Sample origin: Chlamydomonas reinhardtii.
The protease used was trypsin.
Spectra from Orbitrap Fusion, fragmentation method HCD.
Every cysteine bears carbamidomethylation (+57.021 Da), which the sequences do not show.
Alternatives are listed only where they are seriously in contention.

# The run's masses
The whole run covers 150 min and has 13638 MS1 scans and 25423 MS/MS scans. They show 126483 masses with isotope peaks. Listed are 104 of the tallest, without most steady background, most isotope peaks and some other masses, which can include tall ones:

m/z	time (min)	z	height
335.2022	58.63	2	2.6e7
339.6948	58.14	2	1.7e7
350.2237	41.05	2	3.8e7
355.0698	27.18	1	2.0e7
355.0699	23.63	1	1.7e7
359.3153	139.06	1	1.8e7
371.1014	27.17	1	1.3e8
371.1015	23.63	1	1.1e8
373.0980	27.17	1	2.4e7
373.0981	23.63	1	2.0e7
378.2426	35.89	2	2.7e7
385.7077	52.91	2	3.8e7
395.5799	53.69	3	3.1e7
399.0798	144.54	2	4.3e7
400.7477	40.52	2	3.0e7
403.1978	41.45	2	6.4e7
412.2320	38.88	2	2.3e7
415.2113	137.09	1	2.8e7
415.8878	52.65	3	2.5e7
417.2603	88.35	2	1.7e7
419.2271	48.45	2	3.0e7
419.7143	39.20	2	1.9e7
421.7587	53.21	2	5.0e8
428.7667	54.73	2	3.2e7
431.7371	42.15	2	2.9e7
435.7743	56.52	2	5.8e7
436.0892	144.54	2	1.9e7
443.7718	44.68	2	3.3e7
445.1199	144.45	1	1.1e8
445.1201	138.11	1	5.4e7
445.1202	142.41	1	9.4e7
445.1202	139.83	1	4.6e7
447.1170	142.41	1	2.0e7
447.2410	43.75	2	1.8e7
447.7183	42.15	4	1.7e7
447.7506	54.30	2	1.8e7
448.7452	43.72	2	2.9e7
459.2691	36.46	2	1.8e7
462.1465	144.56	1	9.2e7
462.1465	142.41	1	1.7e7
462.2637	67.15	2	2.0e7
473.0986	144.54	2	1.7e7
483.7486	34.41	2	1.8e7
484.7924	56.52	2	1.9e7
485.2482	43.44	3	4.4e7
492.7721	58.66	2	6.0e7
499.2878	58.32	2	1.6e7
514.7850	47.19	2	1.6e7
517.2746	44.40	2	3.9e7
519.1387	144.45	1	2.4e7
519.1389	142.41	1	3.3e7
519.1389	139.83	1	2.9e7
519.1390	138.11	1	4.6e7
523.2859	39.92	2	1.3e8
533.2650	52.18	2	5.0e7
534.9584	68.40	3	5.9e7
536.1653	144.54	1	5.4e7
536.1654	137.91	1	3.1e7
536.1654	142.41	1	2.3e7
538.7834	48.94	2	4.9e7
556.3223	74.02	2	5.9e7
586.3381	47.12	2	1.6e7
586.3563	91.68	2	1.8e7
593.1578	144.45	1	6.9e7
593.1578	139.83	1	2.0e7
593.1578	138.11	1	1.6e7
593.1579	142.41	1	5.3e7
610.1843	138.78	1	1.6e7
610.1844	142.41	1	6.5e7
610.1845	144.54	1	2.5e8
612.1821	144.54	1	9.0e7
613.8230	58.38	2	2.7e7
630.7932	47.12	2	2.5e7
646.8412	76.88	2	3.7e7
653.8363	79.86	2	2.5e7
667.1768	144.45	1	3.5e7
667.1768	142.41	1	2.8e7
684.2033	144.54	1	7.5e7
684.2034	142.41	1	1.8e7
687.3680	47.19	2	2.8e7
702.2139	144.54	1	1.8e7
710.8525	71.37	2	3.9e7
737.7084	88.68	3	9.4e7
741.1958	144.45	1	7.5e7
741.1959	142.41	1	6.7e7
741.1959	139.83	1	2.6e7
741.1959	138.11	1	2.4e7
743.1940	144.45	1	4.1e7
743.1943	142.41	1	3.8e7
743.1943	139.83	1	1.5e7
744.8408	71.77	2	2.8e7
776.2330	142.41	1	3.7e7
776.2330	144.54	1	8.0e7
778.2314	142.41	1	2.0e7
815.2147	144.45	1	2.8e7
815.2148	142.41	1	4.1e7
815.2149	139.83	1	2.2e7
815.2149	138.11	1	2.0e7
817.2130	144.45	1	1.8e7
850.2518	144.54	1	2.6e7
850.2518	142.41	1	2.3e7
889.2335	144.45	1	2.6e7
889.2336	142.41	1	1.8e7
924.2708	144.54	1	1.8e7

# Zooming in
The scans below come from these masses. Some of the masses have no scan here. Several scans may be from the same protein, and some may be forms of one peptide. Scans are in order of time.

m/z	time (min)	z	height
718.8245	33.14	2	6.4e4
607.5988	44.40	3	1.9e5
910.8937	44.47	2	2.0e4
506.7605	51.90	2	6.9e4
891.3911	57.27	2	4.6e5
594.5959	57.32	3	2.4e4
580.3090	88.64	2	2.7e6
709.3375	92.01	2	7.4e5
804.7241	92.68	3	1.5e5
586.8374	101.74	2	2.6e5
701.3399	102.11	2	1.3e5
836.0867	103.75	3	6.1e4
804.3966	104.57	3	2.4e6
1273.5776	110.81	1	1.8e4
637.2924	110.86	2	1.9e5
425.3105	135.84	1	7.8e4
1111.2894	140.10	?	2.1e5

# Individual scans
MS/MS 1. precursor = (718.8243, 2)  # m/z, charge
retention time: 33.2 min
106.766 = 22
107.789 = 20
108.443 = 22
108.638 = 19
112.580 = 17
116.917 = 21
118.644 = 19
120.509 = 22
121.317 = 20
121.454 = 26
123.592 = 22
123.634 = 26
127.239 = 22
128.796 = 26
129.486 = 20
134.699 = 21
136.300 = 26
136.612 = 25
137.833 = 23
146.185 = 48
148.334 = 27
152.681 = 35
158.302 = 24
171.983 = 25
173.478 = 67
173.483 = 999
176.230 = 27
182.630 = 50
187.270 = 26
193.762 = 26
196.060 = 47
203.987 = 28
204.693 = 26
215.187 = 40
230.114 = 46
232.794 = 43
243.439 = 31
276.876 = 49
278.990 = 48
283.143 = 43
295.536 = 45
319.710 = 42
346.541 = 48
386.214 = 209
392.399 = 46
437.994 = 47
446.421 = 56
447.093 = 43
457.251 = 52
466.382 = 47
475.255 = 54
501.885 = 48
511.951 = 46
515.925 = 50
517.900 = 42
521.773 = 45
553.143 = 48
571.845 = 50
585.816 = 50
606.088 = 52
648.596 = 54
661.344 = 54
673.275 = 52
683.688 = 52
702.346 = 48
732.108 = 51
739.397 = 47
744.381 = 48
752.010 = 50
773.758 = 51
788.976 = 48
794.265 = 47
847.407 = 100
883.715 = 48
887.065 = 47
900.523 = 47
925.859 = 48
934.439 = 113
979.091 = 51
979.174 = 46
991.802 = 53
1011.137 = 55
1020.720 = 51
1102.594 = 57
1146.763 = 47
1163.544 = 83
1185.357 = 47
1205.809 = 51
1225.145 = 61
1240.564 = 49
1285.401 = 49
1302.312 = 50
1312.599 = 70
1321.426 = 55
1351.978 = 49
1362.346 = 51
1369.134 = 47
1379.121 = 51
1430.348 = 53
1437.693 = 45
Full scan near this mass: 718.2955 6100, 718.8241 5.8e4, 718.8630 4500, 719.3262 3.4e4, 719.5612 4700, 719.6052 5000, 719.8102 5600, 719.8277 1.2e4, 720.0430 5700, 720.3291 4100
Labelled peaks: y3 386.214, y4 457.251, y6 661.344, y8 847.407, y9 934.439, y11 1163.544
Interpretation: SGETQSEGGFAPNR (75%) or other (25%)

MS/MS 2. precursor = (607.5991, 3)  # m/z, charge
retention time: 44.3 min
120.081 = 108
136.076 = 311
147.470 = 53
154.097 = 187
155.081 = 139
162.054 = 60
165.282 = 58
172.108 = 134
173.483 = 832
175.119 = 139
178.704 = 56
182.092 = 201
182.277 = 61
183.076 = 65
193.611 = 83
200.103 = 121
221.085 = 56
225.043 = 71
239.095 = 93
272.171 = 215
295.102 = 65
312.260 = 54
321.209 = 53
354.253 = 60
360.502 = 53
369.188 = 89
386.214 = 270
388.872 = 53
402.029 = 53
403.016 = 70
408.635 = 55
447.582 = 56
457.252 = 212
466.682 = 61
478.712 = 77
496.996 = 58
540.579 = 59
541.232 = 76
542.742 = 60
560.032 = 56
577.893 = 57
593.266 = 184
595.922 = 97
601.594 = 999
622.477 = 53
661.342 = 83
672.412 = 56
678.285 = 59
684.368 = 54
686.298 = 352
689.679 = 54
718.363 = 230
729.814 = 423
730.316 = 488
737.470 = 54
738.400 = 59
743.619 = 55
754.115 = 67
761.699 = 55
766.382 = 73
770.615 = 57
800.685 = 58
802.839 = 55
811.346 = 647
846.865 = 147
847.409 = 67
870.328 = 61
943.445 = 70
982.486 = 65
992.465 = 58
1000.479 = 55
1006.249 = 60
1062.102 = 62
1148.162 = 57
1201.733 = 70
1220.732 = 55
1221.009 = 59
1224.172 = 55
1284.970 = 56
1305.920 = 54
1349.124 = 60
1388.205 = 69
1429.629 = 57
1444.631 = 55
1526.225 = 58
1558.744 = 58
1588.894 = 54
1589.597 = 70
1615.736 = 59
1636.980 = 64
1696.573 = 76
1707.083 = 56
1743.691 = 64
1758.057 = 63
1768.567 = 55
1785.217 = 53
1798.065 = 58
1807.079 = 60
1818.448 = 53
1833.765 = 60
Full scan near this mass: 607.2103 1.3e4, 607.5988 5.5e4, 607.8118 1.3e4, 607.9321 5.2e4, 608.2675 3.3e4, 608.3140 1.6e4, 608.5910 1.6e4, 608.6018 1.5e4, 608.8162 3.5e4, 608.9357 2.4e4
Labelled peaks: y1 175.119, y3 386.214, y3^2+ 193.611, y4 457.252, y6 661.342, y7 718.363, y9^2+ 478.712, y10^2+ 542.742, y11^2+ 593.266, y13^2+ 686.298, y14^2+ 729.814, y15^2+ 811.346, y15^3+ 541.232, y16^2+ 846.865, b2 200.103, y3-17 369.188, y15-17^2+ 802.839, b2-18 182.092, b2-17 183.076, a2 172.108, precursor-18^3+ 601.594, immonium F 120.081, immonium Y 136.076, y14^2+ isotope 730.316
Interpretation: QAYSGETQSEGGFAPNR with a sodium ion in place of a proton (+21.982 Da) (unlocalised) (90%)

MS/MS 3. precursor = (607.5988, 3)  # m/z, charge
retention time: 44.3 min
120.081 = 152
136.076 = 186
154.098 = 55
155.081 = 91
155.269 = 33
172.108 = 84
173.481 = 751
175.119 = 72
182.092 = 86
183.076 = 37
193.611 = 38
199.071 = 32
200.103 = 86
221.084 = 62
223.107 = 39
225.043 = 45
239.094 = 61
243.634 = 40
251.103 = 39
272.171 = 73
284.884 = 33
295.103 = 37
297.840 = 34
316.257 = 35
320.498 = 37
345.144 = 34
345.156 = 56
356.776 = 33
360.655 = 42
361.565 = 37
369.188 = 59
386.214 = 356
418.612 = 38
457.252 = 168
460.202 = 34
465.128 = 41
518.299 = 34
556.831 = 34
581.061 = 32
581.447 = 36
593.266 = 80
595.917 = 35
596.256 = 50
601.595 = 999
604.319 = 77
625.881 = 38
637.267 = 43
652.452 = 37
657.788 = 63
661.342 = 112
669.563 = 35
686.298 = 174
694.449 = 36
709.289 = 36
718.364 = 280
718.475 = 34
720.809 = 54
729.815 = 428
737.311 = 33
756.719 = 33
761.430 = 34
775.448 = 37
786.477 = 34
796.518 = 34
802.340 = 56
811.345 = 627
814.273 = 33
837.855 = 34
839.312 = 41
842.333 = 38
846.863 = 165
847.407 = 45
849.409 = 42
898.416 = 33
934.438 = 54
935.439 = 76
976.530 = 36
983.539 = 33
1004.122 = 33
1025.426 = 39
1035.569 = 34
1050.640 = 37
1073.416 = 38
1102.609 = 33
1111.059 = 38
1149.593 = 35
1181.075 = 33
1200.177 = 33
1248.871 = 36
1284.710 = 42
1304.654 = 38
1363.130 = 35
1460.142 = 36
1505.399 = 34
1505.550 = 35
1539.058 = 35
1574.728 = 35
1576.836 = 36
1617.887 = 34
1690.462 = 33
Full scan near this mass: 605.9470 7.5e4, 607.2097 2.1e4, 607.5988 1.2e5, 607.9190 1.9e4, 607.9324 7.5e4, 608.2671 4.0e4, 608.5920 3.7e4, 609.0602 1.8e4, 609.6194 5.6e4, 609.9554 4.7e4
Labelled peaks: -
Interpretation: unknown

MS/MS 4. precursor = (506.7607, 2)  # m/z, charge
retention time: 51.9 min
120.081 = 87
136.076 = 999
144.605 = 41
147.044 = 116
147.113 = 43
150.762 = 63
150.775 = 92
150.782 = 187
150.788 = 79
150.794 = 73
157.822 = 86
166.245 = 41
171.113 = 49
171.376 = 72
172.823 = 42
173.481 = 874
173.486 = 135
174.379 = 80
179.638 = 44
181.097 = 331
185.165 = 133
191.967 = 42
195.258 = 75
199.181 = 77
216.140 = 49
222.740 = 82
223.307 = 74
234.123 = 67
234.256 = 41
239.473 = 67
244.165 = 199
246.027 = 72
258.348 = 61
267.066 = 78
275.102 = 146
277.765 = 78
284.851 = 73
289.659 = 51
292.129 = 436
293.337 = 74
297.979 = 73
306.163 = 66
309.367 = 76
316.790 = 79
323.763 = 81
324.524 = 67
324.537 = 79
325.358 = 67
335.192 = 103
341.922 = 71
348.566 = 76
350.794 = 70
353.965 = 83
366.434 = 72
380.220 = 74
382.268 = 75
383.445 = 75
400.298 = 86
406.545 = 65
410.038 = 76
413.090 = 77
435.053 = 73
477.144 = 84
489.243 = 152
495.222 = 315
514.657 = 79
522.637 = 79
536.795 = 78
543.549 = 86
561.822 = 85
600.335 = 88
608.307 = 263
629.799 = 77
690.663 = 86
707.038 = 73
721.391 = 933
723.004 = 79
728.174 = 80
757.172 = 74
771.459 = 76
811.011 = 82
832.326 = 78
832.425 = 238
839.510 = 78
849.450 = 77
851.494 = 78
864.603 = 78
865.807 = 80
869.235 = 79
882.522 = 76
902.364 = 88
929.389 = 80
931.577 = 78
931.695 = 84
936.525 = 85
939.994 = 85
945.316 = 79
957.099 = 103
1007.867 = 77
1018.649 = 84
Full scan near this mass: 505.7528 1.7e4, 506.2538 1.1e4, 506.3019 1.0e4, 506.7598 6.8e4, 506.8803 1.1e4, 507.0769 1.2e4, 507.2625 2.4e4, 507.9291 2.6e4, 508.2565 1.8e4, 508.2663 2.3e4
Labelled peaks: y1 147.113, y3 335.192, y4 495.222, y5 608.307, y6 721.391, y7 849.450, b2 292.129, y7-17 832.425, b2-17 275.102, immonium Y 136.076
Interpretation: YQLLCSTK (99%)

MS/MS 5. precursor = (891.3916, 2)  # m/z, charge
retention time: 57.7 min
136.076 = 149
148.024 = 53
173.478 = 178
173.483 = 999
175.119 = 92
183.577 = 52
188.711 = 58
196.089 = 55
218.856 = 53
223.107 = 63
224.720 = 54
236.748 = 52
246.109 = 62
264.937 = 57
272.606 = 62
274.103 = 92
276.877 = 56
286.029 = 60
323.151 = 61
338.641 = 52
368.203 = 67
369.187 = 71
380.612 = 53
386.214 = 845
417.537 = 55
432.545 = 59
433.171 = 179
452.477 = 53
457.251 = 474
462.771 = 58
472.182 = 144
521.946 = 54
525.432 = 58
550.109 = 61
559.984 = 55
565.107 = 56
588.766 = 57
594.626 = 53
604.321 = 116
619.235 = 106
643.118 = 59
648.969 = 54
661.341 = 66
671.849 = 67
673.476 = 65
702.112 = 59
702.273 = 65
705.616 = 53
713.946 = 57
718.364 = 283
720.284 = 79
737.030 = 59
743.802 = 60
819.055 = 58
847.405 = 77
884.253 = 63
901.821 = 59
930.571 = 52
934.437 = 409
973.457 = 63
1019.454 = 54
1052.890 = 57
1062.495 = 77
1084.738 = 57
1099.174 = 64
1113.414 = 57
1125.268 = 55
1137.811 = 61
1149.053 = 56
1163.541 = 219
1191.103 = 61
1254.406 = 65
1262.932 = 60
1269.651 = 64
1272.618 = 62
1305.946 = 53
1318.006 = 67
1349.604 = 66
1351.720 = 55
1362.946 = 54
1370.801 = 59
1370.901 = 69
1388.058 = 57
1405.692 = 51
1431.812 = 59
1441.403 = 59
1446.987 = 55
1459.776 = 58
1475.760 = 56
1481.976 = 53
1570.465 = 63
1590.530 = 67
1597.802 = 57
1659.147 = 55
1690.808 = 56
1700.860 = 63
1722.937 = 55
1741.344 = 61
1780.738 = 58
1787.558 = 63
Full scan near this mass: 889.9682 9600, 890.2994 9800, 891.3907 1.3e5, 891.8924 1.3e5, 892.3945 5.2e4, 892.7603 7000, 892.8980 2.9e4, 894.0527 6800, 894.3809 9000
Compared with scan 2, the neutral mass is about 39.01 Da lighter. Shared peaks include scan 2's y1, y3, y4, y6 and y7.
Labelled peaks: y1 175.119, y3 386.214, y4 457.251, y5 604.321, y6 661.341, y7 718.364, y8 847.405, y9 934.437, y10 1062.495, y11 1163.541, y13 1349.604, b4 433.171, b6 619.235, b7 720.284, y3-18 368.203, y3-17 369.187, b5-18 472.182, b7-18 702.273, internal-SGE 274.103, immonium Y 136.076
Interpretation: (-17.03)-QAYSGETQSEGGFAPNR (99%)

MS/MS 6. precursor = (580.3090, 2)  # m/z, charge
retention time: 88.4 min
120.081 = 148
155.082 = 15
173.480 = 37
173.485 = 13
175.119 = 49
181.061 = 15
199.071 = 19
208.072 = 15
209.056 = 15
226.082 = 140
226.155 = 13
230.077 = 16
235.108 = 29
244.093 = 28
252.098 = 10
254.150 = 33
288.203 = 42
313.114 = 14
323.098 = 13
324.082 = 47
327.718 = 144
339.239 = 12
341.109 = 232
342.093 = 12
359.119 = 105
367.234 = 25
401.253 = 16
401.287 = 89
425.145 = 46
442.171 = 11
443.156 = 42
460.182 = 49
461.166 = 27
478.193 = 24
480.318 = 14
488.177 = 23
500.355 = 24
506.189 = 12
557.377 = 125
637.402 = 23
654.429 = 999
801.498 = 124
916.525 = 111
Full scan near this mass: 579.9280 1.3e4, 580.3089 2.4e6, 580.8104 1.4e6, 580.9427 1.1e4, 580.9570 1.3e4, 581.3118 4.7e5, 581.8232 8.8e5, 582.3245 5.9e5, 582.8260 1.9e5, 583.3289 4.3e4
Labelled peaks: y1 175.119, y2 288.203, y3 401.287, y4 500.355, y5 557.377, y6 654.429, y6^2+ 327.718, y7 801.498, y7^2+ 401.253, y8 916.525, b2 244.093, b3 359.119, b4 506.189, y6-17 637.402, b2-18 226.082, b3-18 341.109, b3-17 342.093, b4-18 488.177, a4 478.193, internal-PG 155.082, internal-ND 230.077, internal-PGV 254.150, internal-PGVI 367.234, internal-PGVIL 480.318, immonium F 120.081
Interpretation: ENDFPGVILR (99%)

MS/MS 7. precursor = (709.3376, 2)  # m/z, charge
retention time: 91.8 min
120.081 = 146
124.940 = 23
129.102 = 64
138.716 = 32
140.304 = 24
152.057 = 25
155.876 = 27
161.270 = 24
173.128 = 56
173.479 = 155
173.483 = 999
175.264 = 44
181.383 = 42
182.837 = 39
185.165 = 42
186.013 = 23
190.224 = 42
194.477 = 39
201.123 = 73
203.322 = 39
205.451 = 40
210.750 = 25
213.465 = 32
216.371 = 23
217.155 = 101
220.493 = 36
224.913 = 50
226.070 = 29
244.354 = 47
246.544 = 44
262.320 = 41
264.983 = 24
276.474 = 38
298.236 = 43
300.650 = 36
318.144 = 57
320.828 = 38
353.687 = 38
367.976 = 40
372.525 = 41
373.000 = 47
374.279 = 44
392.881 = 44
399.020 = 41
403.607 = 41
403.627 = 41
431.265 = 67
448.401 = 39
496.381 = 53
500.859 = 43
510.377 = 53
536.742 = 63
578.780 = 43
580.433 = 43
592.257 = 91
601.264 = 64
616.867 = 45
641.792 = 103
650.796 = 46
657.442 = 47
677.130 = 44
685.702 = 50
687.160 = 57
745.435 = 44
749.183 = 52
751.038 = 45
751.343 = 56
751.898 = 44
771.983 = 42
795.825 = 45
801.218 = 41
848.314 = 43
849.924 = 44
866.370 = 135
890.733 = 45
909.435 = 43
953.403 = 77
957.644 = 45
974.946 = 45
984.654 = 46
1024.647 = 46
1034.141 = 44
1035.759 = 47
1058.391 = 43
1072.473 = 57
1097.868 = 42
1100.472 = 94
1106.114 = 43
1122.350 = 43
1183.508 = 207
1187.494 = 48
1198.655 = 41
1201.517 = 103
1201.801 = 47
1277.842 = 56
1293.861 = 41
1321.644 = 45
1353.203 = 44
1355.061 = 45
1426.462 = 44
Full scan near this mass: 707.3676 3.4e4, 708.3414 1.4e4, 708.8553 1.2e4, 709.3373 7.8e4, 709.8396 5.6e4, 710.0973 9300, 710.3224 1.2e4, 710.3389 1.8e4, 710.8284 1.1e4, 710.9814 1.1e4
Labelled peaks: y2 217.155, b7 751.343, b8 866.370, b9 953.403, b10 1100.472, b11 1201.517, b11^2+ 601.264, b12^2+ 650.796, b11-18 1183.508, b11-18^2+ 592.257, b12-18^2+ 641.792, a10 1072.473, immonium F 120.081
Interpretation: KEAM(+15.99)GAFDSFTVV (99%)

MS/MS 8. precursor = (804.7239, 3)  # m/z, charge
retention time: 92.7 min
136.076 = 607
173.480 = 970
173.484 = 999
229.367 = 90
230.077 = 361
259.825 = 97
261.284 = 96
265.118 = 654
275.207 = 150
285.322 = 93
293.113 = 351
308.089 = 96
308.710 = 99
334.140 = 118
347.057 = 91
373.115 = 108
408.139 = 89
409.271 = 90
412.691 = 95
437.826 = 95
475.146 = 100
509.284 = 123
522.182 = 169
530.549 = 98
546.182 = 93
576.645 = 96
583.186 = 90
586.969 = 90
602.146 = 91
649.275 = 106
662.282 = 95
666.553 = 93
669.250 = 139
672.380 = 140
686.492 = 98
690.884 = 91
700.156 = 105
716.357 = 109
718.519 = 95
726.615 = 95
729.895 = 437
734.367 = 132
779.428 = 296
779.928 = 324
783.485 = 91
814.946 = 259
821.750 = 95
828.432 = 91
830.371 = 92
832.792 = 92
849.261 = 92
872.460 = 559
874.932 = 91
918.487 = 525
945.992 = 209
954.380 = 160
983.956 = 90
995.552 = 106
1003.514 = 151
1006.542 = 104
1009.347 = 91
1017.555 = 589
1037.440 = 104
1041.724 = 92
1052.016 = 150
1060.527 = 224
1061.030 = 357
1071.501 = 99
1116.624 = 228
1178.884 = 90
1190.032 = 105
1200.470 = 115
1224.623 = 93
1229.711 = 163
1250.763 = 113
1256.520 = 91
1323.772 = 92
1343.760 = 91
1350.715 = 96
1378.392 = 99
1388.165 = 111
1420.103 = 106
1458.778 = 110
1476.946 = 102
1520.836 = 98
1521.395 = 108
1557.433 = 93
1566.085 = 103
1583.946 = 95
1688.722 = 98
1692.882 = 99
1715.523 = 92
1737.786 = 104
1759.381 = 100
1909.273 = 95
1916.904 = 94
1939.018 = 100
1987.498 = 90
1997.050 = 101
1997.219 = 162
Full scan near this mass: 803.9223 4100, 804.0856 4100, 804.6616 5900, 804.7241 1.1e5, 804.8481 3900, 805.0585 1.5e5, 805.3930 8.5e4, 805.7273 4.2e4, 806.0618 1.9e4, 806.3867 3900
Labelled peaks: y2 275.207, y6 734.367, y8 918.487, y9 1017.555, y9^2+ 509.284, y10 1116.624, y11 1229.711, y12 1343.760, y12^2+ 672.380, y13 1458.778, y13^2+ 729.895, y14^2+ 779.428, y15^2+ 814.946, y16^2+ 872.460, y17^2+ 945.992, y19^2+ 1060.527, b2 293.113, b3 408.139, b4 522.182, b5 669.250, b8 954.380, y6-18 716.357, y19-17^2+ 1052.016, a2 265.118, internal-DN 230.077, internal-FDA 334.140, immonium Y 136.076, y14^2+ isotope 779.928, y19^2+ isotope 1061.030
Interpretation: YEDNFDAVN(+0.98)NLVVIAQDTDKK (98%)

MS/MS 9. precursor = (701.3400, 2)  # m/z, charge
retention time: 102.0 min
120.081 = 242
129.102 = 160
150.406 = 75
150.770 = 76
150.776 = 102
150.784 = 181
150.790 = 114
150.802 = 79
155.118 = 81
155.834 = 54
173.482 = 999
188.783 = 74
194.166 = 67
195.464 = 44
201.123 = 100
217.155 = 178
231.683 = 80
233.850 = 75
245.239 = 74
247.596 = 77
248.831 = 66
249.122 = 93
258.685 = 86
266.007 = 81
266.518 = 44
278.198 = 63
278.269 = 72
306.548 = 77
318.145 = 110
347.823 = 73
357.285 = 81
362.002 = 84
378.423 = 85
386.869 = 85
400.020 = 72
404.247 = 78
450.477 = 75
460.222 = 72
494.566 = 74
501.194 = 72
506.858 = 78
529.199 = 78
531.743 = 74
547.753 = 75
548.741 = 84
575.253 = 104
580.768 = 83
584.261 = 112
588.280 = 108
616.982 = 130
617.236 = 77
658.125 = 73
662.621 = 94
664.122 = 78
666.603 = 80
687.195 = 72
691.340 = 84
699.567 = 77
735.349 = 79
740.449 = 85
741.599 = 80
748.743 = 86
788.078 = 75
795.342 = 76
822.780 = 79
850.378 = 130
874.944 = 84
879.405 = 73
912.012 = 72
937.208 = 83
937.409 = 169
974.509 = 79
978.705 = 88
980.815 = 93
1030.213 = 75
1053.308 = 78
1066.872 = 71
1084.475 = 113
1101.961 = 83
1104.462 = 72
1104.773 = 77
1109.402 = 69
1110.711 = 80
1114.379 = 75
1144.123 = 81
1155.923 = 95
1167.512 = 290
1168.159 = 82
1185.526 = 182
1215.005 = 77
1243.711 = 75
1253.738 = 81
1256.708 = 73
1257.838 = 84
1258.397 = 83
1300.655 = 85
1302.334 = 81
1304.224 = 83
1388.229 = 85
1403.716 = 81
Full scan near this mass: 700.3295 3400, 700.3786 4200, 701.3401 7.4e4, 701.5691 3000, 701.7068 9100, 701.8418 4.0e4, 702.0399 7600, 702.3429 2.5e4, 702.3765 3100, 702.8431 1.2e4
Relative to scan 7, this peptide measures about 16.00 Da lighter. Shared peaks include scan 7's y2. Moved by the same mass: that scan's b7 to 735.349, b8 to 850.378, b9 to 937.409, b10 to 1084.475, b11 to 1185.526.
Labelled peaks: y2 217.155, b4 460.222, b6 588.280, b7 735.349, b8 850.378, b9 937.409, b10 1084.475, b11 1185.526, b11-18 1167.512, b11-18^2+ 584.261, immonium F 120.081
Interpretation: KEAMGAFDSFTVV (99%)

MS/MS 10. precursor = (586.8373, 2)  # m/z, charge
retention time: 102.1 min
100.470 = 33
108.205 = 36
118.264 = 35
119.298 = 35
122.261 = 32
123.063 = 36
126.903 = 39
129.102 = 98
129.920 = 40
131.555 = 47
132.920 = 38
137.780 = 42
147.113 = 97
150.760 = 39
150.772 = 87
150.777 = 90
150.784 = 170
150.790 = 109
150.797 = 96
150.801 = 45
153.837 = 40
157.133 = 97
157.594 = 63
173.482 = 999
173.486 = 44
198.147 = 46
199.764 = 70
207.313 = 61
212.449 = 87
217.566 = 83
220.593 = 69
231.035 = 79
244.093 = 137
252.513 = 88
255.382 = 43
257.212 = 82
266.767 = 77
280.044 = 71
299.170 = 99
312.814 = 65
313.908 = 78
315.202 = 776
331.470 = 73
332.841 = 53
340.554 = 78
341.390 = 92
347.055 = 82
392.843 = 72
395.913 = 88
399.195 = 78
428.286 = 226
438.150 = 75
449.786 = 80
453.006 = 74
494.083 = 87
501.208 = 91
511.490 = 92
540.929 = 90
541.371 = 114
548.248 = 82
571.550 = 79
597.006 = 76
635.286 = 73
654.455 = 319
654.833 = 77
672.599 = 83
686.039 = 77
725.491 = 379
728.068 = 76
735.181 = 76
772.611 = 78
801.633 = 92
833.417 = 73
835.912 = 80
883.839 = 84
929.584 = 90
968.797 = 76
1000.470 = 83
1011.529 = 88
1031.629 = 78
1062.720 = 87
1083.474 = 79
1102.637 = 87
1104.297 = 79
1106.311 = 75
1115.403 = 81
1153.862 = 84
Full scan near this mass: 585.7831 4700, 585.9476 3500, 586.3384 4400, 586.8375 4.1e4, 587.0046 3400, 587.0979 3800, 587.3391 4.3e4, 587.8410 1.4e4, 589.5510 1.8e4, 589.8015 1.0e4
Labelled peaks: y1 147.113, y3 315.202, y4 428.286, y5 541.371, y6 654.455, y7 725.491, y9 929.584, b3 244.093, y1-18 129.102, b6-18 501.208
Interpretation: AGDGFALLLPAK (99%)

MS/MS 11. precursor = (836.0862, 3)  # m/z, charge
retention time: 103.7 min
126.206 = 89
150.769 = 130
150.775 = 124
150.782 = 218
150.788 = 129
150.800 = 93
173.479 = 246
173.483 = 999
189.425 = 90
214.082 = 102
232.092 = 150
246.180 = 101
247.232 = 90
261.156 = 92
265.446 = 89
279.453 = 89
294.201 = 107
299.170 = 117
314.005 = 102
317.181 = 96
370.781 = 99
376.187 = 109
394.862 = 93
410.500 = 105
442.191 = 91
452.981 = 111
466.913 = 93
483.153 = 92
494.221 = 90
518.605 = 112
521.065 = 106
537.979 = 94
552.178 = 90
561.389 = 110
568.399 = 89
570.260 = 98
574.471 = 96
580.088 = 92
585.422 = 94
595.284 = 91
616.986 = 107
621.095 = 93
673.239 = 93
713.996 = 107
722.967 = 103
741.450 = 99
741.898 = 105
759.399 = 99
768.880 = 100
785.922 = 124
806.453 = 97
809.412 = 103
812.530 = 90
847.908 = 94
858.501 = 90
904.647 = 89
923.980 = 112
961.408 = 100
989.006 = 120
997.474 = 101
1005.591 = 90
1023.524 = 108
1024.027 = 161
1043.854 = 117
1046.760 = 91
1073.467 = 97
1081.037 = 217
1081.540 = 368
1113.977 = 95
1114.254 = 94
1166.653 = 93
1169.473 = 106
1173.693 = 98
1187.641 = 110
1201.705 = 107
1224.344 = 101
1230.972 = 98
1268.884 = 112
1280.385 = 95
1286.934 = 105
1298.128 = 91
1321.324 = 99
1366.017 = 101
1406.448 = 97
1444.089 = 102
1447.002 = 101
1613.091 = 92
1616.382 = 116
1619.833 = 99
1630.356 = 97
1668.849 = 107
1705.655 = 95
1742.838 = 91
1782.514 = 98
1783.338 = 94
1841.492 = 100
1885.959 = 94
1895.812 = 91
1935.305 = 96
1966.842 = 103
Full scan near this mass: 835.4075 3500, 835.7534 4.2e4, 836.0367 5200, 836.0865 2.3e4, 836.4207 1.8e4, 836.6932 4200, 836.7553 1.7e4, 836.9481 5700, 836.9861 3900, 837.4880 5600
Labelled peaks: y2 261.156, y7 809.412, y11 1187.641, y14^2+ 785.922, y16^2+ 923.980, y18^2+ 1023.524, y19^2+ 1081.037, b3 232.092, b3-18 214.082, b5-18 442.191, y18^2+ isotope 1024.027, y19^2+ isotope 1081.540
Interpretation: SGSIDAQEFFVHPAPLGTNLYNK as its M+1 isotope (90%)

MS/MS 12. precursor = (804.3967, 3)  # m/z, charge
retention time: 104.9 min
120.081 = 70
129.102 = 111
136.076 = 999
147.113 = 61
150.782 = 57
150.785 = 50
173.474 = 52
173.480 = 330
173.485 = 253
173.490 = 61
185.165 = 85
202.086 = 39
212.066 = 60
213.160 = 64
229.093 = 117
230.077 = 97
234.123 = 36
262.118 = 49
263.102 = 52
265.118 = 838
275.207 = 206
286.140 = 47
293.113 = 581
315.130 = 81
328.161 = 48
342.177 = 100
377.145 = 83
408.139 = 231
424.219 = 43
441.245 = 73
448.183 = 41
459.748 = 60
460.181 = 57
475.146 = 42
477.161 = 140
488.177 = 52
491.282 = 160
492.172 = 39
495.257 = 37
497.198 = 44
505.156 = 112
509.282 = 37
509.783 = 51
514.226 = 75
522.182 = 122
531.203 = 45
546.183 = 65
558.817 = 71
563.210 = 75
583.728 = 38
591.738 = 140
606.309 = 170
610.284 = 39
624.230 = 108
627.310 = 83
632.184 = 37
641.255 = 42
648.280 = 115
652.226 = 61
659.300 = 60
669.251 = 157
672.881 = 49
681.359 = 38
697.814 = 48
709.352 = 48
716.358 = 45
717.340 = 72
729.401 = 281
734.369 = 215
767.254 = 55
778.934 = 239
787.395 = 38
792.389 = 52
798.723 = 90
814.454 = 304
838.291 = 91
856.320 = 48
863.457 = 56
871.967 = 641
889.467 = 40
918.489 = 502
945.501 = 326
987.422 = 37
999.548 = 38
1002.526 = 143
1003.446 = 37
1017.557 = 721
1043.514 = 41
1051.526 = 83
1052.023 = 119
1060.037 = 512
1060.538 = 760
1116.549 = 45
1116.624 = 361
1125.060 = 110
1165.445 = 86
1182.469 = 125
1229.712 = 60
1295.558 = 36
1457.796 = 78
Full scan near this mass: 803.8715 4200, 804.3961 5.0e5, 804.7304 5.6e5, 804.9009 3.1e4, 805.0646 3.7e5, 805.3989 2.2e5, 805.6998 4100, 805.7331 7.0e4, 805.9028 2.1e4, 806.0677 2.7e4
Compared with scan 8, the neutral mass is about 0.98 Da lighter. Shared peaks include scan 8's b5, y2, y6, y8, y9, y9^2+, y10 and y11. Moved by the same mass, divided by the ion's charge: that scan's y13 to 1457.796, y13^2+ to 729.401, y14^2+ to 778.934, y15^2+ to 814.454, y16^2+ to 871.967.
Labelled peaks: y1 147.113, y2 275.207, y4 491.282, y5 606.309, y6 734.369, y8 918.489, y8^2+ 459.748, y9 1017.557, y9^2+ 509.282, y10 1116.624, y10^2+ 558.817, y11 1229.712, y13 1457.796, y13^2+ 729.401, y14^2+ 778.934, y15^2+ 814.454, y16^2+ 871.967, y17^2+ 945.501, y18^2+ 1002.526, y19^2+ 1060.037, b2 293.113, b3 408.139, b4 522.182, b5 669.251, b10 1182.469, b11 1295.558, y1-18 129.102, y6-18 716.358, y6-17 717.340, y7-18 787.395, y9-18 999.548, y16-17^2+ 863.457, y19-17^2+ 1051.526, b4-17 505.156, b5-17 652.226, b6-17 767.254, b7-17 838.291, b10-17 1165.445, a2 265.118, a5 641.255, precursor-17^3+ 798.723, internal-LV-28 185.165, internal-LV 213.160, internal-NN 229.093, internal-DN 230.077, internal-NF-28 234.123, internal-NF 262.118, internal-FD 263.102, internal-DAV 286.140, internal-AQD 315.130, internal-VNN 328.161, internal-NNL 342.177, internal-DNF 377.145, internal-VNNL 441.245, internal-NFDA 448.183, internal-DNFD 492.172, immonium F 120.081, immonium Y 136.076, y19-17^2+ isotope 1052.023, y19^2+ isotope 1060.538
Interpretation: YEDNFDAVNNLVVIAQDTDKK (99%)

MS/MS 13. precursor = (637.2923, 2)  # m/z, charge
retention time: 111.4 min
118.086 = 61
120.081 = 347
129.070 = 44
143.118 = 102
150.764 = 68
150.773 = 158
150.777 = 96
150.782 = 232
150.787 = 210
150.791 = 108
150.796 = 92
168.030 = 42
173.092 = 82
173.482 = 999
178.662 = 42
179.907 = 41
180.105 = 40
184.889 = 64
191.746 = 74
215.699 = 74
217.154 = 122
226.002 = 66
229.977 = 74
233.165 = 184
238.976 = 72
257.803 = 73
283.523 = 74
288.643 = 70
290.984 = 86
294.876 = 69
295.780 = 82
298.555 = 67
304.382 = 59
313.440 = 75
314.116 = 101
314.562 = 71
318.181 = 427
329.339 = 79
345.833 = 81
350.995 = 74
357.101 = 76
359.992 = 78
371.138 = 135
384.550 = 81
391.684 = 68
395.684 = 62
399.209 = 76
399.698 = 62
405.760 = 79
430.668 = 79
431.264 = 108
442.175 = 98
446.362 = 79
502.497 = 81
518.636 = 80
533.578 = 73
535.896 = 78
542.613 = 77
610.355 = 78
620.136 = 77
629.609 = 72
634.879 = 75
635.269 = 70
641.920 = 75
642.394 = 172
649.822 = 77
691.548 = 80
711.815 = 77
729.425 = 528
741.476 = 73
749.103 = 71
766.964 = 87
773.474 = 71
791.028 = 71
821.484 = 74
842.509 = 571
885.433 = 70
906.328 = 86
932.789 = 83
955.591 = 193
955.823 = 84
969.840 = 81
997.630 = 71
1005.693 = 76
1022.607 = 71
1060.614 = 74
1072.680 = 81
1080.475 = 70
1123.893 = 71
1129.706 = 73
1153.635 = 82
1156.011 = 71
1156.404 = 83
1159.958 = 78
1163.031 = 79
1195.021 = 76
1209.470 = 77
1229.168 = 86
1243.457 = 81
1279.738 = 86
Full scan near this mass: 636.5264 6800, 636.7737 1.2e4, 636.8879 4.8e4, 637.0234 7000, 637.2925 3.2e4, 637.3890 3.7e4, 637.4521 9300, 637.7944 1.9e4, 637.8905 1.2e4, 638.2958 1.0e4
Labelled peaks: y1 118.086, y2 217.154, y8 885.433, b3-18 314.116, b4-18 371.138, b5-18 442.175, a2 173.092, immonium F 120.081
Interpretation: EAMGAFDSFTVV (90%)
Likely also present: GLFIISPTGVLR (2+, m/z 636.89): b3 318.181, b4 431.264, y6 642.394, y7 729.425, y8 842.509, y9 955.591

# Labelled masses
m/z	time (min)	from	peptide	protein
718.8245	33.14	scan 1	SGETQSEGGFAPNR (uncertain)	PSBP, if the peptide is right
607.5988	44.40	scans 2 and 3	QAYSGETQSEGGFAPNR with a sodium ion in place of a proton (+21.982 Da); the site is not settled	PSBP
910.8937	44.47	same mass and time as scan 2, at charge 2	QAYSGETQSEGGFAPNR + a sodium ion in place of a proton (+21.982 Da) (site open)	PSBP
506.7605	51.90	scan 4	YQLLCSTK	Protein OSCP1 (A0A2K3CR17)
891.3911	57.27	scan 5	(-17.03)-QAYSGETQSEGGFAPNR	PSBP
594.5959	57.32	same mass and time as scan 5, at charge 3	(-17.03)-QAYSGETQSEGGFAPNR	PSBP
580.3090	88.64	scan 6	ENDFPGVILR	PSBP
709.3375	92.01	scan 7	KEAM(+15.99)GAFDSFTVV	PSBP
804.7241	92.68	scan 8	YEDNFDAVN(+0.98)NLVVIAQDTDKK	PSBP
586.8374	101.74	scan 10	AGDGFALLLPAK	PSBP
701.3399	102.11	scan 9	KEAMGAFDSFTVV	PSBP
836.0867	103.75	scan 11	SGSIDAQEFFVHPAPLGTNLYNK as its M+1 isotope	Protein OSCP1 (A0A2K3CR17)
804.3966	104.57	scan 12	YEDNFDAVNNLVVIAQDTDKK	PSBP
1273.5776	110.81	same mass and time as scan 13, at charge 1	EAMGAFDSFTVV	PSBP
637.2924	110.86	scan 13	EAMGAFDSFTVV	PSBP
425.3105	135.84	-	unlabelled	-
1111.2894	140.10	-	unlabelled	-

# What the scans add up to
- Scans 2, 5, 6, 7, 8, 9, 10, 12 and 13: 6 peptides of Oxygen-evolving enhancer protein 2, chloroplastic (PSBP, P11471). These scans cover residues 79-90, 96-126, 148-164 and 233-245 of its 245 residues. Scan 1 may belong here too.
- Scans 4 and 11: 2 peptides of Protein OSCP1 (CHLRE_17g732100v5, A0A2K3CR17). These scans cover residues 95-102 and 217-239 of its 365 residues.